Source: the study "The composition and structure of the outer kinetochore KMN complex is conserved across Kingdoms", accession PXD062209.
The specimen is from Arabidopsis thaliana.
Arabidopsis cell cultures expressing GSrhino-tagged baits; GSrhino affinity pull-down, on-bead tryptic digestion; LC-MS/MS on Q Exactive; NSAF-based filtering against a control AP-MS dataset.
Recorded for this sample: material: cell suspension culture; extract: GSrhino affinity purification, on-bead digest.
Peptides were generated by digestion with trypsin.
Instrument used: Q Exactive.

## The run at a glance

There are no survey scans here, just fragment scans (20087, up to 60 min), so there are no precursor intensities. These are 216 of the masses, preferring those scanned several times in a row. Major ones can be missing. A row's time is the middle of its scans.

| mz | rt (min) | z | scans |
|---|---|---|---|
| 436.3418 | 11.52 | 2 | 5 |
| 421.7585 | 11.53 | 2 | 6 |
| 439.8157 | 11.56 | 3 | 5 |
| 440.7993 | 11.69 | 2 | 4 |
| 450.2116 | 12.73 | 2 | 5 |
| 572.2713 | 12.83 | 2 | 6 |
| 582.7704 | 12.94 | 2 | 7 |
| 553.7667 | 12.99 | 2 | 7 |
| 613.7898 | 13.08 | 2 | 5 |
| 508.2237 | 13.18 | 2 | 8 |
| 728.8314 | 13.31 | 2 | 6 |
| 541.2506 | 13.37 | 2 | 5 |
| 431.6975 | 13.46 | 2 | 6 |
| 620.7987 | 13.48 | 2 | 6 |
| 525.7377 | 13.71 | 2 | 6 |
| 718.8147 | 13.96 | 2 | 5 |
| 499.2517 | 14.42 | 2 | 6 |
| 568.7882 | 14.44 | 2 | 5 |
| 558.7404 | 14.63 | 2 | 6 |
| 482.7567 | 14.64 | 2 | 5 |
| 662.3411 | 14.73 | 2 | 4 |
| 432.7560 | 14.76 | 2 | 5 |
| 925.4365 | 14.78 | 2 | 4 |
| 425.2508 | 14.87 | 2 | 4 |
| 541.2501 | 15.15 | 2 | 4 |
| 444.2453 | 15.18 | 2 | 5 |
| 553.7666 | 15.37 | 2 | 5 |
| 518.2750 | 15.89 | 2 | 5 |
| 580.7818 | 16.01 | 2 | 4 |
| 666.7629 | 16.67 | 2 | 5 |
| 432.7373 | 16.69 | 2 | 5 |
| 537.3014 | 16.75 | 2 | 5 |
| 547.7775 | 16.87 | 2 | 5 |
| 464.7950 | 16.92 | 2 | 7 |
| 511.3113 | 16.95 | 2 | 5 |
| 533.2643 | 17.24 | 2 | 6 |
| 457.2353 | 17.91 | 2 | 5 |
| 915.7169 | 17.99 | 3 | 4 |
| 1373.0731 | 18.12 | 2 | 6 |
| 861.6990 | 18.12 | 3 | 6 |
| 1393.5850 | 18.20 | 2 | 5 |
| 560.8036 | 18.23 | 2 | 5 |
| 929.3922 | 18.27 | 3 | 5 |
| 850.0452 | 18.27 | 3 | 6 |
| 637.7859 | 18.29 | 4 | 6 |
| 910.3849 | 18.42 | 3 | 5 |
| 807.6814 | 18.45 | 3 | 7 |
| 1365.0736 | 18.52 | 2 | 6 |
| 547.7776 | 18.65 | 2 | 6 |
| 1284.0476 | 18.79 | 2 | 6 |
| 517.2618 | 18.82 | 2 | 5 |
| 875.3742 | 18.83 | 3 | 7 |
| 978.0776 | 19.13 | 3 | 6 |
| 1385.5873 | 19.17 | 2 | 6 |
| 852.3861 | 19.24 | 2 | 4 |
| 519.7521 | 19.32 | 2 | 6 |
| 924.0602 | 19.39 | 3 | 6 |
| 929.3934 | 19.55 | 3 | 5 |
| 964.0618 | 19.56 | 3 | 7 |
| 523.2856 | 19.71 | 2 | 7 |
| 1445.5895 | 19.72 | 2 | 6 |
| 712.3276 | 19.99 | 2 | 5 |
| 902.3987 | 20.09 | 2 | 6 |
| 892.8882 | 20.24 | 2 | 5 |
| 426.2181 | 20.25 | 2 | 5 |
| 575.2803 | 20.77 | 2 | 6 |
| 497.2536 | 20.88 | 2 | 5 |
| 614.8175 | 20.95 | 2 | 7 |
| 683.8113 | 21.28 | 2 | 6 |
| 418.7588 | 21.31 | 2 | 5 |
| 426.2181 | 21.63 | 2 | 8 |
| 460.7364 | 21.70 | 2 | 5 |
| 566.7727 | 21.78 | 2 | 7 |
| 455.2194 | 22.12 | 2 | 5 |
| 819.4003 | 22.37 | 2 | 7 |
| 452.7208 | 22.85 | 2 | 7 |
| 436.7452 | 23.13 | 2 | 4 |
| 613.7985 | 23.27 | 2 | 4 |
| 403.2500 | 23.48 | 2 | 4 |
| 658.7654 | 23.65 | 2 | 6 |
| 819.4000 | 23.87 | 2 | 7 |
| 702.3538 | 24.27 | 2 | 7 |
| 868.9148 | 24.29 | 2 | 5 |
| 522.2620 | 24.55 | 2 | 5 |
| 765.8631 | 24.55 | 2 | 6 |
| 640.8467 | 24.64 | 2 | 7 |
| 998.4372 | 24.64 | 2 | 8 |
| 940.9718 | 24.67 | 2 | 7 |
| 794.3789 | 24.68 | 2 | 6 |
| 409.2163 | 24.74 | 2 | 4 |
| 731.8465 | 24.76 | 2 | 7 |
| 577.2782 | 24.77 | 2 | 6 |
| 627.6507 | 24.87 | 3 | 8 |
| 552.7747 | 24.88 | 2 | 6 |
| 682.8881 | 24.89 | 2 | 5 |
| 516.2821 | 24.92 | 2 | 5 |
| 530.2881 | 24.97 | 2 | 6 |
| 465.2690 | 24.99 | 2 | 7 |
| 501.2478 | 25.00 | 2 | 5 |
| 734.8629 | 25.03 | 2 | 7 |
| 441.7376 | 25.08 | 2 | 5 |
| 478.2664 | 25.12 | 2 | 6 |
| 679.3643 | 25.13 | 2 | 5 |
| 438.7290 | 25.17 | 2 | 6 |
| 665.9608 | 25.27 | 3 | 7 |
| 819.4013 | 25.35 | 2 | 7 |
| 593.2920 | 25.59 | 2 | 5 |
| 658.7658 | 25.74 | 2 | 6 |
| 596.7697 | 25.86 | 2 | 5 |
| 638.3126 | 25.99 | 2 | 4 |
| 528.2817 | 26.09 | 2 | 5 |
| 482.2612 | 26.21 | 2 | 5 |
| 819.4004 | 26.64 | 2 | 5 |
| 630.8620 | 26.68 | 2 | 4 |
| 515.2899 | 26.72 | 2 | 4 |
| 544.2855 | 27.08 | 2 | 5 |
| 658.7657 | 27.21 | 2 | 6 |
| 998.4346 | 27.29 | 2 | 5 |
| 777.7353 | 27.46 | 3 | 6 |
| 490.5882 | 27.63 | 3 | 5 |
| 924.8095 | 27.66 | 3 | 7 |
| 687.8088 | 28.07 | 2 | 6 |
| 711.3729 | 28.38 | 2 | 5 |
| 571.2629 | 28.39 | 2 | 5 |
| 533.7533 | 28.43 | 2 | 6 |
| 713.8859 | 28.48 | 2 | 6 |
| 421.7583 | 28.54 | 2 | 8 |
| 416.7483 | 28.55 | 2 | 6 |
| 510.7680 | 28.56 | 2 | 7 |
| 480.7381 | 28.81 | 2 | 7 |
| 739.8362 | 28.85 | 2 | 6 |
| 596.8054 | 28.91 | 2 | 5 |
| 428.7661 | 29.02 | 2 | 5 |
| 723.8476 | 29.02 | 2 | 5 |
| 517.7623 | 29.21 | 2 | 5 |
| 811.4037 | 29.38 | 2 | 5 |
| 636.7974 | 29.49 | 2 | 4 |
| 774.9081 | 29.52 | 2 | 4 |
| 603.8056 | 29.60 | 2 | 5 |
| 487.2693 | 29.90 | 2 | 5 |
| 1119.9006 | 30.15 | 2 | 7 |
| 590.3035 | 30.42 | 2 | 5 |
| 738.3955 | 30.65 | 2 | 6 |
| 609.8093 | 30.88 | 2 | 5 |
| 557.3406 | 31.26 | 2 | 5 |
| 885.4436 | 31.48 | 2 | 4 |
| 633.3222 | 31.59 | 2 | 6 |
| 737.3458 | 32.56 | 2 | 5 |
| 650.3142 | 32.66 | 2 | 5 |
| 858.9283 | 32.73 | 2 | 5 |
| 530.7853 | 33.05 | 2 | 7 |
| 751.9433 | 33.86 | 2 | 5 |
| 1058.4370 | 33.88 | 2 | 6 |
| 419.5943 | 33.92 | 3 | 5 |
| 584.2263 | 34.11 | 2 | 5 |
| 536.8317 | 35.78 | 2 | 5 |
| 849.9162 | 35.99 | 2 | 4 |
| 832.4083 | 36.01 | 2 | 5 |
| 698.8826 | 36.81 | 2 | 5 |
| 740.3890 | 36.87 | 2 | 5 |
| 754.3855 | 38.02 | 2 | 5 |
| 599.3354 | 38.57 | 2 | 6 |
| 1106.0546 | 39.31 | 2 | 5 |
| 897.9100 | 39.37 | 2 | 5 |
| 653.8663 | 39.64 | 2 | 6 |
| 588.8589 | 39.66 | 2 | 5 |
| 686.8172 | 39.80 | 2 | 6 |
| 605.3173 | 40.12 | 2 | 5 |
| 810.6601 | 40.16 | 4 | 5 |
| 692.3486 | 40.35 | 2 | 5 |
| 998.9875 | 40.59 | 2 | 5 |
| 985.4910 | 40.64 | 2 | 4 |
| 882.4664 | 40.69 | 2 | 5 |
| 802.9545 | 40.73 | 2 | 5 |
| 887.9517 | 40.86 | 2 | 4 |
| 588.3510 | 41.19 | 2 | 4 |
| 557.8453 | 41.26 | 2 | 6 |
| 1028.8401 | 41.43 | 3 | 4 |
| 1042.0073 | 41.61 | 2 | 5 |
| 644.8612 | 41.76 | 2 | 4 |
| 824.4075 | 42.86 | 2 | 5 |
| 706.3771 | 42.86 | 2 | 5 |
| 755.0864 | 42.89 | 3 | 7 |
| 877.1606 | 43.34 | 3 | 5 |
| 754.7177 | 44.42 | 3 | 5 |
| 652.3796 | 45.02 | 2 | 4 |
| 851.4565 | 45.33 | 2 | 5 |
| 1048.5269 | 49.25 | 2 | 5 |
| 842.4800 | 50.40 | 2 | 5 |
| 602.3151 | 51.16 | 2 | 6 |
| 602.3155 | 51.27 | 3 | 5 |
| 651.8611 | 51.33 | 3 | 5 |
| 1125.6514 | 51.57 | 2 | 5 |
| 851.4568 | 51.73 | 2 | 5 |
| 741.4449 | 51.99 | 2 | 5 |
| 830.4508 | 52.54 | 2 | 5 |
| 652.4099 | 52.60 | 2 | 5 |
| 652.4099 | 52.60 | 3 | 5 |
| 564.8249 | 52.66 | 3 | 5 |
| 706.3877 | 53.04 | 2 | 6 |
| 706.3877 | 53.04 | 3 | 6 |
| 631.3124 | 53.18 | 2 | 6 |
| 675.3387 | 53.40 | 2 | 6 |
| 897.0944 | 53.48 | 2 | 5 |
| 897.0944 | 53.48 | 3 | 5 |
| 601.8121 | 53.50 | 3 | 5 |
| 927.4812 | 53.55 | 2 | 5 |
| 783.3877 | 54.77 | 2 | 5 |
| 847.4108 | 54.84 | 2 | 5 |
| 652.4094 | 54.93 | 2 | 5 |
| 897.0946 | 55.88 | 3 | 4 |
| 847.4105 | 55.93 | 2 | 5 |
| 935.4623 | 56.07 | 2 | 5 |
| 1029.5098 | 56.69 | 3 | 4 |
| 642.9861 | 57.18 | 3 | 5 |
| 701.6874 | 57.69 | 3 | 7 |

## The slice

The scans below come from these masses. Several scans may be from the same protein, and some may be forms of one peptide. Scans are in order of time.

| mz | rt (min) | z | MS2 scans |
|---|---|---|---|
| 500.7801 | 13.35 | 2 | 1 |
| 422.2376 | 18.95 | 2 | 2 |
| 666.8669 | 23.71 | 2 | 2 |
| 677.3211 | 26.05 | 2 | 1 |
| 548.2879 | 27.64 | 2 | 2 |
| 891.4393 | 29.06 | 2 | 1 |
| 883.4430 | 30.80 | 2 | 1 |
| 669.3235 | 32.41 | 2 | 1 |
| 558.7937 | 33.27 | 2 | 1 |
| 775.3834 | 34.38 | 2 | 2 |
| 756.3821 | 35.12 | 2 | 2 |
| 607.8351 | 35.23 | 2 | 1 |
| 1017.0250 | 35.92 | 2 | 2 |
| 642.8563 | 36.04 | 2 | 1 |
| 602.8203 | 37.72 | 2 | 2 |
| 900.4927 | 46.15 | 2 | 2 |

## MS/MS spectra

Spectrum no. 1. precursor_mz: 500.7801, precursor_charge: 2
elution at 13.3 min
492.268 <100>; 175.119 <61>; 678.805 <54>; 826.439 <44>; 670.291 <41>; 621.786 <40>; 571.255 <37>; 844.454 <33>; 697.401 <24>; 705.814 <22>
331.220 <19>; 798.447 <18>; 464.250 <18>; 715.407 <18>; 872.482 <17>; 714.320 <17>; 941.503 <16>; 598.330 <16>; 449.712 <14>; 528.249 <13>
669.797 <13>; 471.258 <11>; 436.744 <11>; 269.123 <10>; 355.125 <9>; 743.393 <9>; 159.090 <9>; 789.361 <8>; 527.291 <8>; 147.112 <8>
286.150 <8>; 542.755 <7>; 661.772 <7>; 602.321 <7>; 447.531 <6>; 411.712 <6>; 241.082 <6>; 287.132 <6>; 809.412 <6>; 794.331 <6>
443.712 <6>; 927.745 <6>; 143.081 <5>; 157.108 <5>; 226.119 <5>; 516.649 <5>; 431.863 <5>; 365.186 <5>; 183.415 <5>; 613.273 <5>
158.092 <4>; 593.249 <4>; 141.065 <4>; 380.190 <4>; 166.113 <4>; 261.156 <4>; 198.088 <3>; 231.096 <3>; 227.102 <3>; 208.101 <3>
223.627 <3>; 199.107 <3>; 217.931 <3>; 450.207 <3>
Assignment: RELQAVER (near certain)
Peak assignments: 492.27 -> prec-NH3^2, 175.12 -> y1, 826.44 -> b7, 844.45 -> y7, 697.40 -> b6, 798.45 -> a7, 715.41 -> y6, 598.33 -> b5, 269.12 -> b2-NH3, 527.29 -> b4, 286.15 -> b2, 602.32 -> y5, 287.13 -> y2-NH3, 809.41 -> b7-NH3, 157.11 -> y1-H2O, 158.09 -> y1-NH3

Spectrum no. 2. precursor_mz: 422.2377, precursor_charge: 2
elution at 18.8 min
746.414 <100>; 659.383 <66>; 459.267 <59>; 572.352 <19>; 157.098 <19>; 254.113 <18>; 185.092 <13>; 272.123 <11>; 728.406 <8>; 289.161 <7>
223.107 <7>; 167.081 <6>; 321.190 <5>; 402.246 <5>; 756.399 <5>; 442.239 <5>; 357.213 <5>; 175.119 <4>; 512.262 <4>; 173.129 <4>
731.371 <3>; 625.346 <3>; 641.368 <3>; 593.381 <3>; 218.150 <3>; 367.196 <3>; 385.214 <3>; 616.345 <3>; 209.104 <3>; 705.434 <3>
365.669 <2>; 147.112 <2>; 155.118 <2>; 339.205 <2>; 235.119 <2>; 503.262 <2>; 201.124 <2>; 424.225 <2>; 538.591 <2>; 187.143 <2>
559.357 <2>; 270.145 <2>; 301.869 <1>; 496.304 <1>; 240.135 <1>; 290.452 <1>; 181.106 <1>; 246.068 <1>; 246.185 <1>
Assignment: PSSIGLGGR (near certain)
Peak assignments: 746.41 -> y8, 659.38 -> y7, 459.27 -> y5, 572.35 -> y6, 157.10 -> a2, 254.11 -> b3-H2O, 185.09 -> b2, 272.12 -> b3, 728.41 -> y8-H2O, 289.16 -> y3, 167.08 -> b2-H2O, 321.19 -> y7-H2O^2, 402.25 -> y4, 442.24 -> y5-NH3, 175.12 -> y1, 173.13 -> int SI-CO, 641.37 -> y7-H2O, 367.20 -> b4-H2O, 201.12 -> int SI

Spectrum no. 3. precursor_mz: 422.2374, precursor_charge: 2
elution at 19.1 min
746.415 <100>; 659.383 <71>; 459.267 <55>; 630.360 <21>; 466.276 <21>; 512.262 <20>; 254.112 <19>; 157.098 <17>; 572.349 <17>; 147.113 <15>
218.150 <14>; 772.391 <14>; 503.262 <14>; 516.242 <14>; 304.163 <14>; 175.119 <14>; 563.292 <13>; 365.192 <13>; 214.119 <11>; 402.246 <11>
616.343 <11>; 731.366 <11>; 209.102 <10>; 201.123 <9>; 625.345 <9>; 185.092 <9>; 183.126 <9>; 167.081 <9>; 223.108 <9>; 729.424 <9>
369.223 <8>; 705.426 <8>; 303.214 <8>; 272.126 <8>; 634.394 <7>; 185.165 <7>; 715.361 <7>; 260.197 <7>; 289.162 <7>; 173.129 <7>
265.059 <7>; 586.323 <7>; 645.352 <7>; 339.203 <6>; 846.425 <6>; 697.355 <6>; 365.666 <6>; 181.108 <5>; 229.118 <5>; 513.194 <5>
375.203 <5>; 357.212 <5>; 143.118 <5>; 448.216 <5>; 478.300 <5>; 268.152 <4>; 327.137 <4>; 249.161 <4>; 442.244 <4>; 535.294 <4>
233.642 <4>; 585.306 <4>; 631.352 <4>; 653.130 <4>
Same precursor as scan 2 and at about the same time. The peaks in common include scan 2's b3, y1, y3, y4, y5, y6, y7 and y8.
Assignment: PSSIGLGGR (near certain)
Peak assignments: 746.42 -> y8, 659.38 -> y7, 459.27 -> y5, 254.11 -> b3-H2O, 157.10 -> a2, 572.35 -> y6, 175.12 -> y1, 402.25 -> y4, 201.12 -> int SI, 185.09 -> b2, 167.08 -> b2-H2O, 272.13 -> b3, 289.16 -> y3, 173.13 -> int SI-CO, 442.24 -> y5-NH3

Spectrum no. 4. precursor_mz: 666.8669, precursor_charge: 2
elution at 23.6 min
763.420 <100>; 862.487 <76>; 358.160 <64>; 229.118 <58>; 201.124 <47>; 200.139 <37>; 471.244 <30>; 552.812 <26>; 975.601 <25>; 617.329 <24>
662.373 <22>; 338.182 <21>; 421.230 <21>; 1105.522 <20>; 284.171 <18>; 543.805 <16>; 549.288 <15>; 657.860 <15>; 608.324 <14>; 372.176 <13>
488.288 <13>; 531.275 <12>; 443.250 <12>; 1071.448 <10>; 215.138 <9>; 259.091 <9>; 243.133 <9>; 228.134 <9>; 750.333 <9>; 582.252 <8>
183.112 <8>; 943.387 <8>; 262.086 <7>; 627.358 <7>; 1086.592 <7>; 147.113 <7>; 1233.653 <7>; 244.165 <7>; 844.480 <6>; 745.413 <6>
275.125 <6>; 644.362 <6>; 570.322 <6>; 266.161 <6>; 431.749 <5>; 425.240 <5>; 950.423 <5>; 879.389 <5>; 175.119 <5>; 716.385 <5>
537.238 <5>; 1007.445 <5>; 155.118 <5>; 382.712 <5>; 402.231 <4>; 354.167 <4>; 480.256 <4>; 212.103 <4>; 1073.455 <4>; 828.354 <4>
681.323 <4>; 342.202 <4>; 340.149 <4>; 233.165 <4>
Assignment: VEELVTLQHHK (near certain)
Peak assignments: 763.42 -> y6, 862.49 -> y7, 358.16 -> b3, 229.12 -> b2, 201.12 -> a2, 471.24 -> b4, 552.81 -> y9^2, 617.33 -> y10^2, 662.37 -> y5, 421.23 -> y3, 284.17 -> y2, 543.81 -> y9-H2O^2, 549.29 -> y4, 657.86 -> prec-H2O^2, 608.32 -> y10-H2O^2, 372.18 -> int EEL, 488.29 -> y8^2, 531.28 -> y4-H2O, 443.25 -> a4, 215.14 -> int TL, 259.09 -> int EE, 243.13 -> int EL, 147.11 -> y1, 1233.65 -> y10, 844.48 -> y7-H2O, 745.41 -> y6-H2O, 275.13 -> int HH, 266.16 -> y2-H2O, 431.75 -> y7^2, 354.17 -> int EEL-H2O, 480.26 -> int TLQH, 342.20 -> int ELV, 340.15 -> b3-H2O

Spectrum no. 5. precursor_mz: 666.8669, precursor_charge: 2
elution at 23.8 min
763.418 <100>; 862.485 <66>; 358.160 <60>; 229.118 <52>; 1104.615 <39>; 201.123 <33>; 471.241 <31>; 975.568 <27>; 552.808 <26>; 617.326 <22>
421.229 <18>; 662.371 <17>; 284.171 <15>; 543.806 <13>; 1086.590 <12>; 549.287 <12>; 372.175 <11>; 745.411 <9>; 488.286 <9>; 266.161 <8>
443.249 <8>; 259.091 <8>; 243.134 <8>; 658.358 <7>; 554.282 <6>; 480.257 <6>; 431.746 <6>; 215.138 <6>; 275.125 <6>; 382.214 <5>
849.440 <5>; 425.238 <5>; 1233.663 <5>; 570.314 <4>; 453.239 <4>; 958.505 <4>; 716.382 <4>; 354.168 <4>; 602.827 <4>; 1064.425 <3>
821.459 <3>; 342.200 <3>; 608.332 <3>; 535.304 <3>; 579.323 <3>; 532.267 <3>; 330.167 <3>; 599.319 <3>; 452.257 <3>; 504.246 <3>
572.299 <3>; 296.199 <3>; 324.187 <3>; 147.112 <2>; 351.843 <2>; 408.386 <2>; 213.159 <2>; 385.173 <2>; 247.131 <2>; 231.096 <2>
Same precursor as scan 4 and at about the same time. Shared peaks include that scan's y5, y6, y7, y7^2, y8^2, y9^2, y10 and y10^2.
Assignment: VEELVTLQHHK (near certain)
Peak assignments: 763.42 -> y6, 862.49 -> y7, 358.16 -> b3, 229.12 -> b2, 1104.62 -> y9, 201.12 -> a2, 471.24 -> b4, 975.57 -> y8, 552.81 -> y9^2, 617.33 -> y10^2, 421.23 -> y3, 662.37 -> y5, 284.17 -> y2, 543.81 -> y9-H2O^2, 1086.59 -> y9-H2O, 549.29 -> y4, 372.18 -> int EEL, 745.41 -> y6-H2O, 488.29 -> y8^2, 266.16 -> y2-H2O, 443.25 -> a4, 259.09 -> int EE, 243.13 -> int EL, 658.36 -> prec-NH3^2, 480.26 -> int TLQH, 431.75 -> y7^2, 215.14 -> int TL, 275.13 -> int HH, 382.21 -> y6^2, 1233.66 -> y10, 570.31 -> b5, 453.24 -> b4-H2O, 342.20 -> int ELV, 608.33 -> y10-H2O^2, 532.27 -> y4-NH3, 330.17 -> a3, 147.11 -> y1, 213.16 -> int LV, 247.13 -> int HH-CO, 231.10 -> int EE-CO

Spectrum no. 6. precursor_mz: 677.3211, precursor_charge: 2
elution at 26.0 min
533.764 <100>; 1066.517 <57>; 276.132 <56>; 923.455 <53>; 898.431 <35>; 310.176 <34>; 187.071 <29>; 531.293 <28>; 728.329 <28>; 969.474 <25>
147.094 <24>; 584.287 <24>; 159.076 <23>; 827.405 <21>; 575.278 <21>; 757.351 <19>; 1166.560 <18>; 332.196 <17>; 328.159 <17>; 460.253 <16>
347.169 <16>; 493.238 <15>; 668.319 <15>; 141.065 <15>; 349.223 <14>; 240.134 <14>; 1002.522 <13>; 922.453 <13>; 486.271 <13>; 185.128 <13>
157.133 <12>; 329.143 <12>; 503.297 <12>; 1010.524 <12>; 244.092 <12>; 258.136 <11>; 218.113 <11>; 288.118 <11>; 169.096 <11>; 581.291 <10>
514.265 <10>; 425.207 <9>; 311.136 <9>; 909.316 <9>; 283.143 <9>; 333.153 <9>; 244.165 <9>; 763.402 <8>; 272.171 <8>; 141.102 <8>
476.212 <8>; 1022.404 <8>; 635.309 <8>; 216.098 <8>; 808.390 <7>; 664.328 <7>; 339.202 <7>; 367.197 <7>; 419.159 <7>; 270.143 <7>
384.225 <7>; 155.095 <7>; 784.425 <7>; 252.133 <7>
Assignment: GETPAAVM(ox)GVDYK (near certain)
Peak assignments: 533.76 -> y10^2, 1066.52 -> y10, 898.43 -> y8, 310.18 -> y2, 187.07 -> b2, 728.33 -> y6, 969.47 -> y9, 584.29 -> y11^2, 159.08 -> a2, 575.28 -> y11-H2O^2, 668.32 -> prec-H2O^2, 240.13 -> int PAA, 1002.52 -> y10-CH4SO, 288.12 -> b3, 169.10 -> int PA, 581.29 -> y5, 425.21 -> y3, 763.40 -> y7-CH4SO, 141.10 -> int PA-CO, 664.33 -> y6-CH4SO, 339.20 -> int PAAV, 419.16 -> int M(ox)GVD, 270.14 -> int TPA, 252.13 -> int TPA-H2O

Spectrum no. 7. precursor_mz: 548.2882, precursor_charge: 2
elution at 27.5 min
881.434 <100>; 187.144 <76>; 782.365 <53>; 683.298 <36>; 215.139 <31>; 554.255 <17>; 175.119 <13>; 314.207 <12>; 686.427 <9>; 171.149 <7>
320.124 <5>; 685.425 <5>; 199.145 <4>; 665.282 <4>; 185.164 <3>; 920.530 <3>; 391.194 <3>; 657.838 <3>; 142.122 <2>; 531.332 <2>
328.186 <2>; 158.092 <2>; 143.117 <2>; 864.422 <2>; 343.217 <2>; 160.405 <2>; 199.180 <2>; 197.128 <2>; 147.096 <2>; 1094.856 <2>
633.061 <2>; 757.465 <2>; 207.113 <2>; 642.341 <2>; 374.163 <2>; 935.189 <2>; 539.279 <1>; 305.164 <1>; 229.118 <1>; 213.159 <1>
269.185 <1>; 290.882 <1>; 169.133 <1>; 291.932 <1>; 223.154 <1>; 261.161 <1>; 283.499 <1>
Assignment: TIVVEYTDR (near certain)
Peak assignments: 881.43 -> y7, 187.14 -> a2, 782.37 -> y6, 683.30 -> y5, 215.14 -> b2, 554.26 -> y4, 175.12 -> y1, 314.21 -> b3, 171.15 -> int VV-CO, 199.15 -> int VV, 665.28 -> y5-H2O, 185.16 -> int IV-CO, 391.19 -> y3, 328.19 -> int VVE, 158.09 -> y1-NH3, 197.13 -> b2-H2O, 374.16 -> y3-NH3, 539.28 -> prec-H2O^2, 229.12 -> int VE, 213.16 -> int IV

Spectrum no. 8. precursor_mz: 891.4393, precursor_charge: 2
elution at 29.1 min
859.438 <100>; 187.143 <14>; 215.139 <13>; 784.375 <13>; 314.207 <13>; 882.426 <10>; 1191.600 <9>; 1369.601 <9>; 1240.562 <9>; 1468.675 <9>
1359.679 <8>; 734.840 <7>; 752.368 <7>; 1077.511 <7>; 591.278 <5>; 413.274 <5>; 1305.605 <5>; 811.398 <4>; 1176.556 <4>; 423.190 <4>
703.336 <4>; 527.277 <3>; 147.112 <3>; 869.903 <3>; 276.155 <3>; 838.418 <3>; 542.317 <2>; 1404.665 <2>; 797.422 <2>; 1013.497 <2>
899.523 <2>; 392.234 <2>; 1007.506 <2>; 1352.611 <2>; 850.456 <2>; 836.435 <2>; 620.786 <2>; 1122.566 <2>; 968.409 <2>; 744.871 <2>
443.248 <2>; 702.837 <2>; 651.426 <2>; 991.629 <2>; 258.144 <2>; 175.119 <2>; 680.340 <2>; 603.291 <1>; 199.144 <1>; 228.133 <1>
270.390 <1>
Compared with scan 7, this peptide measures about 686.30 Da heavier. The peaks in common include scan 7's b2 and b3. Shifted by that mass: scan 7's y4 to 1240.56 (y10 here), y5 to 1369.60 (y11 here), y6 to 1468.68 (y12 here).
Assignment: TIVVEYTDRNPAM(ox)EK (near certain)
Peak assignments: 859.44 -> prec-CH4SO^2, 187.14 -> a2, 215.14 -> b2, 784.38 -> y13^2, 314.21 -> b3, 882.43 -> prec-H2O^2, 1191.60 -> b10, 1369.60 -> y11, 1240.56 -> y10, 1468.68 -> y12, 1359.68 -> b12, 734.84 -> y12^2, 591.28 -> y5, 413.27 -> b4, 1305.61 -> y11-CH4SO, 1176.56 -> y10-CH4SO, 423.19 -> y3, 147.11 -> y1, 276.16 -> y2, 542.32 -> b5, 1404.67 -> y12-CH4SO, 797.42 -> y7-CH4SO, 1013.50 -> y9-CH4SO, 620.79 -> y10^2, 702.84 -> y12-CH4SO^2, 258.14 -> y2-H2O, 680.34 -> b12^2, 199.14 -> int VV

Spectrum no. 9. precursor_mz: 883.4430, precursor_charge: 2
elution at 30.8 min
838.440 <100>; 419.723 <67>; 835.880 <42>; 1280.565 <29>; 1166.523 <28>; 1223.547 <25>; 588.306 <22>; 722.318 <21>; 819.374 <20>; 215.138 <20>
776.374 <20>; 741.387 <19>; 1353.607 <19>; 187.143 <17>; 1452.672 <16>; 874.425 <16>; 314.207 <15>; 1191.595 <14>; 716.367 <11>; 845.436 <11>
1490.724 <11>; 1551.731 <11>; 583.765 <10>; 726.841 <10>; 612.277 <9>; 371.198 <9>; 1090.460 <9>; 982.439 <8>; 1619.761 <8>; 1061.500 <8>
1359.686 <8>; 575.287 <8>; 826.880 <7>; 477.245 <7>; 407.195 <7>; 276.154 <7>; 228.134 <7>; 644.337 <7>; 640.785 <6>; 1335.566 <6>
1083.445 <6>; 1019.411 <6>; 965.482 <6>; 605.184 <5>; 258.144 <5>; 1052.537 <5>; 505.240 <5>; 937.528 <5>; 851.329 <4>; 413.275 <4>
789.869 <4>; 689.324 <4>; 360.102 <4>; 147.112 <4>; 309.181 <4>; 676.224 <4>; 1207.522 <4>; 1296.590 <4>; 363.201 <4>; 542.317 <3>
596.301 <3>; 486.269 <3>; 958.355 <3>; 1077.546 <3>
Against scan 8, the neutral mass is about 15.99 Da lighter. Shared peaks include scan 8's b2, b3, b4, b5, b10, b12, y1 and y2. Shifted by that mass, divided by the ion's charge: scan 8's y3 to 407.20, y5 to 575.29, y11 to 1353.61, y12 to 1452.67, y12^2 to 726.84.
Assignment: TIVVEYTDRNPAMEK (near certain)
Peak assignments: 215.14 -> b2, 776.37 -> y13^2, 1353.61 -> y11, 187.14 -> a2, 1452.67 -> y12, 314.21 -> b3, 1191.60 -> b10, 1490.72 -> b13, 1551.73 -> y13, 726.84 -> y12^2, 1619.76 -> b14, 1061.50 -> y9, 1359.69 -> b12, 575.29 -> y5, 407.20 -> y3, 276.15 -> y2, 258.14 -> y2-H2O, 413.28 -> b4, 689.32 -> y6, 147.11 -> y1, 542.32 -> b5, 596.30 -> b10^2, 1077.55 -> b9

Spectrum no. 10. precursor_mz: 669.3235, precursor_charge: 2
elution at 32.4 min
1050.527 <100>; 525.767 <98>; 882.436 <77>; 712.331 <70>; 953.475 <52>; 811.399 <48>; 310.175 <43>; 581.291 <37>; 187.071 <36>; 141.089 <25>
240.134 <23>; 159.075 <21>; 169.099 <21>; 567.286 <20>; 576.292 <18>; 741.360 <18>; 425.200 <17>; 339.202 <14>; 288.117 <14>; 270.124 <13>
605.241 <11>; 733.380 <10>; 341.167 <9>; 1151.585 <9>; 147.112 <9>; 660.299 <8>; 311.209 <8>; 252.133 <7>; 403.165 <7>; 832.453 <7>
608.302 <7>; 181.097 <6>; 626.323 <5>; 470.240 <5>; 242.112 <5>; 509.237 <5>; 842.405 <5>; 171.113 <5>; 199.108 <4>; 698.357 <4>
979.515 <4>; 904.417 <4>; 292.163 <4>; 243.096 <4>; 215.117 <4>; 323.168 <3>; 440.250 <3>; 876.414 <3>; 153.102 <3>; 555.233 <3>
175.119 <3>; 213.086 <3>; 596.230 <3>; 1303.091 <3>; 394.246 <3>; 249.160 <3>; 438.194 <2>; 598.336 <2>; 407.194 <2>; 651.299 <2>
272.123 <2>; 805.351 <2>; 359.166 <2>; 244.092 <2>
Relative to scan 6, this peptide measures about 16.00 Da lighter. Recurring here: scan 6's b2, b3, y2, y3 and y5. Shifted by that mass, divided by the ion's charge: that scan's y6 to 712.33, y8 to 882.44, y9 to 953.48, y10 to 1050.53, y10^2 to 525.77.
Assignment: GETPAAVMGVDYK (near certain)
Peak assignments: 1050.53 -> y10, 525.77 -> y10^2, 882.44 -> y8, 712.33 -> y6, 953.48 -> y9, 811.40 -> y7, 310.18 -> y2, 581.29 -> y5, 187.07 -> b2, 240.13 -> int PAA, 159.08 -> a2, 169.10 -> int PA, 567.29 -> y11-H2O^2, 576.29 -> y11^2, 425.20 -> y3, 339.20 -> int PAAV, 288.12 -> b3, 147.11 -> y1, 403.17 -> int MGVD, 608.30 -> b7-H2O, 181.10 -> int TP-H2O, 470.24 -> int PAAVM, 509.24 -> b6-H2O, 171.11 -> int AV, 199.11 -> int TP, 292.16 -> y2-H2O, 438.19 -> b5-H2O, 407.19 -> y3-H2O, 272.12 -> int GVD

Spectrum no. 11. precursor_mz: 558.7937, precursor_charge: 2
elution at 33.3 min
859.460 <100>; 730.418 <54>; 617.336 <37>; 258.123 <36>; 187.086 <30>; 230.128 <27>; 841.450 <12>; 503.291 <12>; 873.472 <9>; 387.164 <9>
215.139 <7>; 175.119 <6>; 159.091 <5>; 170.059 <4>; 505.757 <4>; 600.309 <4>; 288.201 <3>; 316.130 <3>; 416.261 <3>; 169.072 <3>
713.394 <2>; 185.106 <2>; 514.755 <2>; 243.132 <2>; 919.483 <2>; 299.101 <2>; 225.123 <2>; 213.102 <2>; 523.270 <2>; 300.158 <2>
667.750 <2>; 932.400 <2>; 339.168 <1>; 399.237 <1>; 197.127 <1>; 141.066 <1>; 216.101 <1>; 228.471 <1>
Assignment: AWELNSQIR (near certain)
Peak assignments: 859.46 -> y7, 730.42 -> y6, 617.34 -> y5, 258.12 -> b2, 230.13 -> a2, 841.45 -> y7-H2O, 503.29 -> y4, 387.16 -> b3, 215.14 -> int EL-CO, 175.12 -> y1, 159.09 -> imm(W), 600.31 -> y5-NH3, 288.20 -> y2, 316.13 -> int WE, 416.26 -> y3, 713.39 -> y6-NH3, 514.76 -> y8-NH3^2, 243.13 -> int EL, 225.12 -> int EL-H2O, 523.27 -> y8^2, 399.24 -> y3-NH3

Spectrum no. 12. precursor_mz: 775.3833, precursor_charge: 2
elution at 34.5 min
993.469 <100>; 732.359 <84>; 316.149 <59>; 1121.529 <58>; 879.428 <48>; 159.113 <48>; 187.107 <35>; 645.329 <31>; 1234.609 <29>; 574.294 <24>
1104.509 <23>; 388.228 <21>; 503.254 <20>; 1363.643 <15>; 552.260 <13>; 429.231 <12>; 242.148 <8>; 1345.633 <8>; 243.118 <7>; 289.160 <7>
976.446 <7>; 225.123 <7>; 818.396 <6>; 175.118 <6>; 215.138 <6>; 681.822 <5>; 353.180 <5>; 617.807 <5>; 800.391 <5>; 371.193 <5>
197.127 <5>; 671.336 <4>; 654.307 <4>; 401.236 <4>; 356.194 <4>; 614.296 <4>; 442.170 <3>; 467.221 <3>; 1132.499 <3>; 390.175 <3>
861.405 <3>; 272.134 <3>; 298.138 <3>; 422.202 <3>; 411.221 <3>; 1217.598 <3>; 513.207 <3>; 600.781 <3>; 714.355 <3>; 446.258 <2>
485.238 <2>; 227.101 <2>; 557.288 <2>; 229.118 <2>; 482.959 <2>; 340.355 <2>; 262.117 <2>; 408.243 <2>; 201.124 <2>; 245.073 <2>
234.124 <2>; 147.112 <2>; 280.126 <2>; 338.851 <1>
Assignment: SVELQNFSAADVNR (near certain)
Peak assignments: 993.47 -> y9, 732.36 -> y7, 316.15 -> b3, 1121.53 -> y10, 879.43 -> y8, 159.11 -> a2, 187.11 -> b2, 645.33 -> y6, 1234.61 -> y11, 574.29 -> y5, 1104.51 -> y10-NH3, 388.23 -> y3, 503.25 -> y4, 1363.64 -> y12, 552.26 -> y10-H2O^2, 429.23 -> b4, 242.15 -> int LQ, 1345.63 -> y12-H2O, 289.16 -> y2, 976.45 -> y9-NH3, 818.40 -> b7, 175.12 -> y1, 353.18 -> int ELQ-H2O, 617.81 -> y11^2, 800.39 -> b7-H2O, 371.19 -> int ELQ, 671.34 -> b6, 654.31 -> b6-NH3, 401.24 -> a4, 356.19 -> int LQN, 390.18 -> int QNF, 272.13 -> y2-NH3, 298.14 -> b3-H2O, 411.22 -> b4-H2O, 714.36 -> y7-H2O, 557.29 -> b5, 229.12 -> int VE, 262.12 -> int NF, 201.12 -> int VE-CO, 234.12 -> int NF-CO

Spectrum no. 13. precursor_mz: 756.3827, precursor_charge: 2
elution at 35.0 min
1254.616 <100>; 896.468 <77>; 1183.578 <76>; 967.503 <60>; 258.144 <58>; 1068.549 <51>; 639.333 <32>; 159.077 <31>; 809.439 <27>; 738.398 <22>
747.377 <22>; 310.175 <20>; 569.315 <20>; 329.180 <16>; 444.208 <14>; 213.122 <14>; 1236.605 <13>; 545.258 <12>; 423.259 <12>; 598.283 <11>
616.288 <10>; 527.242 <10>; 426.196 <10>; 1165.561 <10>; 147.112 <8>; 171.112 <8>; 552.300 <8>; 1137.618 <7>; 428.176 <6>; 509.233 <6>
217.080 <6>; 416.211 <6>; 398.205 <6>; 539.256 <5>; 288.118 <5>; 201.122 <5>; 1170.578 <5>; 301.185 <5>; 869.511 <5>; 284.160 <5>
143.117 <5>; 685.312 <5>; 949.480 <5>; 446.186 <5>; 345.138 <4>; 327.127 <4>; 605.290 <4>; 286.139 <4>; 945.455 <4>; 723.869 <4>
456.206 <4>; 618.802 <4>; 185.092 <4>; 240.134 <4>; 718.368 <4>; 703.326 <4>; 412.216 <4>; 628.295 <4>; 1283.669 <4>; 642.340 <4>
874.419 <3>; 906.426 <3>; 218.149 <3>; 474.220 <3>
Assignment: TGVADTASAVSEIYK (near certain)
Peak assignments: 1254.62 -> y12, 896.47 -> y8, 1183.58 -> y11, 967.50 -> y9, 258.14 -> b3, 1068.55 -> y10, 639.33 -> y5, 159.08 -> b2, 809.44 -> y7, 738.40 -> y6, 747.38 -> prec-H2O^2, 310.18 -> y2, 329.18 -> b4, 444.21 -> b5, 1236.61 -> y12-H2O, 545.26 -> b6, 423.26 -> y3, 598.28 -> b7-H2O, 616.29 -> b7, 527.24 -> b6-H2O, 426.20 -> b5-H2O, 1165.56 -> y11-H2O, 147.11 -> y1, 171.11 -> int VA, 552.30 -> y4, 217.08 -> int DT, 416.21 -> a5, 288.12 -> int ADT, 301.19 -> a4, 143.12 -> int VA-CO, 685.31 -> b8-H2O, 286.14 -> int VAD, 618.80 -> y12-H2O^2, 240.13 -> b3-H2O, 703.33 -> b8

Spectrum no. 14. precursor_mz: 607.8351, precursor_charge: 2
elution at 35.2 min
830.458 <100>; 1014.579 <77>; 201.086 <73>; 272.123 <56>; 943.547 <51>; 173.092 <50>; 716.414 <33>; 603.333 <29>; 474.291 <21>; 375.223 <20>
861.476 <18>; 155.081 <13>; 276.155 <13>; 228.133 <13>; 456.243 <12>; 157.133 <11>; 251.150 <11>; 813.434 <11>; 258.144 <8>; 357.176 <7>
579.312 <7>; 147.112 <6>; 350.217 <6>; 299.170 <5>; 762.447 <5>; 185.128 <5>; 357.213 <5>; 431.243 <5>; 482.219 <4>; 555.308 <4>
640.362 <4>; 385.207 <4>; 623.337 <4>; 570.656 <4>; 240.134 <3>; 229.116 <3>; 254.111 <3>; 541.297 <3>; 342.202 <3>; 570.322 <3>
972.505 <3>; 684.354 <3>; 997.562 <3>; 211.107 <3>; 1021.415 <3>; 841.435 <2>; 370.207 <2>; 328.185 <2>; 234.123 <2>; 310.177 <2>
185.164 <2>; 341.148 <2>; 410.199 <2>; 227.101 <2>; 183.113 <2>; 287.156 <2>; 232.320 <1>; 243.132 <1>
Assignment: AEALNLEVVEK (near certain)
Peak assignments: 830.46 -> y7, 1014.58 -> y9, 201.09 -> b2, 272.12 -> b3, 943.55 -> y8, 173.09 -> a2, 716.41 -> y6, 603.33 -> y5, 474.29 -> y4, 375.22 -> y3, 276.16 -> y2, 228.13 -> int LN, 456.24 -> int NLEV, 157.13 -> int AL-CO, 813.43 -> y7-NH3, 258.14 -> y2-H2O, 357.18 -> int NLE, 147.11 -> y1, 299.17 -> int ALN, 185.13 -> int AL, 357.21 -> y3-H2O, 482.22 -> b5-NH3, 385.21 -> b4, 229.12 -> int EV, 254.11 -> b3-H2O, 342.20 -> int LEV, 997.56 -> y9-NH3, 211.11 -> int EV-H2O, 328.19 -> int EVV, 310.18 -> int EVV-H2O, 243.13 -> int LE
Likely also present: LHVIELGAQPGKPSFTK, charge 3, m/z 608.01; its peaks: 251.15 -> b2, 350.22 -> b3, 579.31 -> y5, 762.45 -> b7, 861.48 -> y8

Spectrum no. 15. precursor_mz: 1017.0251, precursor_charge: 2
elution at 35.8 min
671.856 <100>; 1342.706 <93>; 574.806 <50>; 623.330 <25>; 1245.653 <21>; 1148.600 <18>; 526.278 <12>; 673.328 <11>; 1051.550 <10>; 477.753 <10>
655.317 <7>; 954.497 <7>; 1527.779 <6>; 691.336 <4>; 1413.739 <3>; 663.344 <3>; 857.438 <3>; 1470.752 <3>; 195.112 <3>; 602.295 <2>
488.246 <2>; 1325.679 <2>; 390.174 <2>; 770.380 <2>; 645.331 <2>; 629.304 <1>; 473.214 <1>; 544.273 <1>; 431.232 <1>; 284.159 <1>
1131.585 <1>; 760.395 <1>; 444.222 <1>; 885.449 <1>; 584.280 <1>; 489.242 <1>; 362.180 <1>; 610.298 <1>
Assignment: TTVGFGGAPPPPPPSIEQQR (near certain)
Peak assignments: 671.86 -> y12^2, 1342.71 -> y12, 574.81 -> y10^2, 623.33 -> y11^2, 1245.65 -> y11, 1148.60 -> y10, 673.33 -> b8-H2O, 1051.55 -> y9, 954.50 -> y8, 1527.78 -> y15, 691.34 -> b8, 1413.74 -> y13, 663.34 -> y12-NH3^2, 857.44 -> y7, 1470.75 -> y14, 195.11 -> int PP, 602.30 -> b7-H2O, 488.25 -> b5-H2O, 1325.68 -> y12-NH3, 770.38 -> b9-H2O, 431.23 -> y3, 284.16 -> b3-H2O, 1131.59 -> y10-NH3, 760.40 -> y6, 885.45 -> b10

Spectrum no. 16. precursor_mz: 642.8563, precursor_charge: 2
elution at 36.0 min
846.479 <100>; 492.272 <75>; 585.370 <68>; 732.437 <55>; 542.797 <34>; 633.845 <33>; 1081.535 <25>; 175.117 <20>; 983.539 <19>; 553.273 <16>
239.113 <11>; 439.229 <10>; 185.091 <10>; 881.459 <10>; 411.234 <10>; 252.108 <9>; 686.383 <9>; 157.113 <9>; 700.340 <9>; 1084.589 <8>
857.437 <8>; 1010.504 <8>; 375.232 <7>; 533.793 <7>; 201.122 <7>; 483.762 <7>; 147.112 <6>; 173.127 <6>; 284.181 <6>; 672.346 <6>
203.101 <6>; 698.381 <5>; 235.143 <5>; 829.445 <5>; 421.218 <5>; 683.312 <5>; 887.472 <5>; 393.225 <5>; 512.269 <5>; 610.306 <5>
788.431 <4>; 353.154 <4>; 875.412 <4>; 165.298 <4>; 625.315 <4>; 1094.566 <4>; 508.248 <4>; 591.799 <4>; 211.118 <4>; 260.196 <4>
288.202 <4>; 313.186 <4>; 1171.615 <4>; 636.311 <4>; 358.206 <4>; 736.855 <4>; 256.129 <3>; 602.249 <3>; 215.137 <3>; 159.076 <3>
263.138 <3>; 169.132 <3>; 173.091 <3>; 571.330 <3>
Assignment: LSTHNFPISIR (near certain)
Peak assignments: 846.48 -> y7, 492.27 -> y8^2, 585.37 -> y5, 732.44 -> y6, 542.80 -> y9^2, 633.85 -> prec-H2O^2, 175.12 -> y1, 983.54 -> y8, 553.27 -> b5, 239.11 -> int TH, 439.23 -> b4, 411.23 -> a4, 252.11 -> int HN, 700.34 -> b6, 1084.59 -> y9, 375.23 -> y3, 533.79 -> y9-H2O^2, 201.12 -> b2, 483.76 -> y8-NH3^2, 173.13 -> a2, 284.18 -> y5-H2O^2, 672.35 -> a6, 829.45 -> y7-NH3, 421.22 -> b4-H2O, 683.31 -> b6-NH3, 353.15 -> int THN, 211.12 -> int TH-CO, 288.20 -> y2, 1171.62 -> y10, 358.21 -> y3-NH3

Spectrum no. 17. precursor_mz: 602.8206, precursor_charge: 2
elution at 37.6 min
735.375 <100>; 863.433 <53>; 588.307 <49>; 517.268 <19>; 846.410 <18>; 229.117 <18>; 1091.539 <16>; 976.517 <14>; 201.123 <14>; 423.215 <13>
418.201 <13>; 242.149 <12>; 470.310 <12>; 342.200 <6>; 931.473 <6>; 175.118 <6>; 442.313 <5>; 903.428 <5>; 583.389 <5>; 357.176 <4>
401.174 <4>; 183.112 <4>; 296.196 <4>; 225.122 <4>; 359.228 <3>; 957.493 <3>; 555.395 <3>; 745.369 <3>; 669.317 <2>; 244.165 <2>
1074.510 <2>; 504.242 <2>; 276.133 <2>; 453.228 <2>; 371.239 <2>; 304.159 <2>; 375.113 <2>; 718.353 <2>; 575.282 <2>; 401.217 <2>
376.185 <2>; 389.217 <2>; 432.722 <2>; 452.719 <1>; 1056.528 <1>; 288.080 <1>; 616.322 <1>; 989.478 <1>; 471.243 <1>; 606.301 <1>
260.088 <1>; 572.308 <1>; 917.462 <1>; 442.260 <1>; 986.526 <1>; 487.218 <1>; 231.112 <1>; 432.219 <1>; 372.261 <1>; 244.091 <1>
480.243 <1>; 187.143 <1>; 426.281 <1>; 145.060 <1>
Assignment: LDIQFAVNER (near certain)
Peak assignments: 735.38 -> y6, 863.43 -> y7, 588.31 -> y5, 517.27 -> y4, 846.41 -> y7-NH3, 229.12 -> b2, 1091.54 -> y9, 976.52 -> y8, 201.12 -> a2, 423.22 -> y7-H2O^2, 418.20 -> y3, 242.15 -> int IQ, 342.20 -> b3, 175.12 -> y1, 357.18 -> int DIQ, 401.17 -> y3-NH3, 1074.51 -> y9-NH3, 504.24 -> int DIQF, 276.13 -> int QF, 453.23 -> b4-NH3, 304.16 -> y2, 718.35 -> y6-NH3, 389.22 -> int IQF, 432.22 -> y7^2, 244.09 -> int NE, 480.24 -> y8-NH3^2

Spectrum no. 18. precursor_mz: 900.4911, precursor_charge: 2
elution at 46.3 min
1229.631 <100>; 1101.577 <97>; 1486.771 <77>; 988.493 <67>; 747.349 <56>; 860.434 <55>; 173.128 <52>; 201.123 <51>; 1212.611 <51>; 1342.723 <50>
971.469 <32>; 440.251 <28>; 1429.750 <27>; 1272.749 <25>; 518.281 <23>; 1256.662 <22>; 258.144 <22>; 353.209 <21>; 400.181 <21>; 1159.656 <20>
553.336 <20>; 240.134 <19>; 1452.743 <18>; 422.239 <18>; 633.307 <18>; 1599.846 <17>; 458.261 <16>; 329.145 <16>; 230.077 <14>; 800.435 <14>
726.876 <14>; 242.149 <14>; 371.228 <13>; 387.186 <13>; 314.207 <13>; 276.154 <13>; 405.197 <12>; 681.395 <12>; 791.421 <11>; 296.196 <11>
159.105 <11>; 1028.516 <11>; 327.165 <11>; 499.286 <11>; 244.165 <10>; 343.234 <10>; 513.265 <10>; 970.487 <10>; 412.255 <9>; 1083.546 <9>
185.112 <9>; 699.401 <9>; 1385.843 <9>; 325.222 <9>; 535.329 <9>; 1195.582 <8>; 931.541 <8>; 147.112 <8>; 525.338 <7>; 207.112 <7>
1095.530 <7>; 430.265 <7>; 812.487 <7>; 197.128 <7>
Assignment: SLLGSIQLQINDLEEK (near certain)
Peak assignments: 1229.63 -> y10, 1101.58 -> y9, 1486.77 -> y13, 988.49 -> y8, 747.35 -> y6, 860.43 -> y7, 173.13 -> a2, 201.12 -> b2, 1212.61 -> y10-NH3, 1342.72 -> y11, 971.47 -> y8-NH3, 440.25 -> b5-H2O, 1429.75 -> y12, 518.28 -> y4, 258.14 -> y2-H2O, 553.34 -> b6-H2O, 633.31 -> y5, 1599.85 -> y14, 458.26 -> b5, 230.08 -> int ND, 800.44 -> y14^2, 242.15 -> int IQ, 371.23 -> b4, 387.19 -> y3-H2O, 314.21 -> b3, 276.15 -> y2, 405.20 -> y3, 681.40 -> b7-H2O, 791.42 -> y14-H2O^2, 296.20 -> b3-H2O, 343.23 -> a4, 970.49 -> y8-H2O, 699.40 -> b7, 147.11 -> y1, 430.27 -> a5, 812.49 -> b8

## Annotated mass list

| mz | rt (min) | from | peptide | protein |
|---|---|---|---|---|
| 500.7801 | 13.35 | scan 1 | RELQAVER | NDC80 |
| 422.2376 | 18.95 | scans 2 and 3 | PSSIGLGGR | NDC80 |
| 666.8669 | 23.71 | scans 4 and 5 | VEELVTLQHHK | NDC80 |
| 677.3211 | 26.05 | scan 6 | GETPAAVM(ox)GVDYK | NDC80 |
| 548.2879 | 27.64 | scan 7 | TIVVEYTDR | NDC80 |
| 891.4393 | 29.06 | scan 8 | TIVVEYTDRNPAM(ox)EK | NDC80 |
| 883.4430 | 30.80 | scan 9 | TIVVEYTDRNPAMEK | NDC80 |
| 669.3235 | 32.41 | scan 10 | GETPAAVMGVDYK | NDC80 |
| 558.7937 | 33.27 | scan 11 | AWELNSQIR | NDC80 |
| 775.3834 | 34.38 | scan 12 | SVELQNFSAADVNR | NDC80 |
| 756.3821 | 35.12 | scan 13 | TGVADTASAVSEIYK | NDC80 |
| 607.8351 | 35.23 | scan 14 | AEALNLEVVEK | NDC80 |
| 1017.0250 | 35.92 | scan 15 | TTVGFGGAPPPPPPSIEQQR | NDC80 |
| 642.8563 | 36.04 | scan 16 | LSTHNFPISIR | NDC80 |
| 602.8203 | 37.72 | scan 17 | LDIQFAVNER | NDC80 |
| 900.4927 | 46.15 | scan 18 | SLLGSIQLQINDLEEK | NDC80 |

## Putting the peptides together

- Scans 1, 2, 3, 4, 5, 6, 7, 8, 9, 10, 11, 12, 13, 14, 15, 16, 17 and 18: 14 peptides of Kinetochore protein NDC80 homolog (NDC80, Q9M1G5). These scans cover residues 11-30, 47-55, 72-82, 260-274, 303-316, 319-326, 342-350, 372-394, 416-426, 438-453, 481-491 and 545-559 of its 568 residues.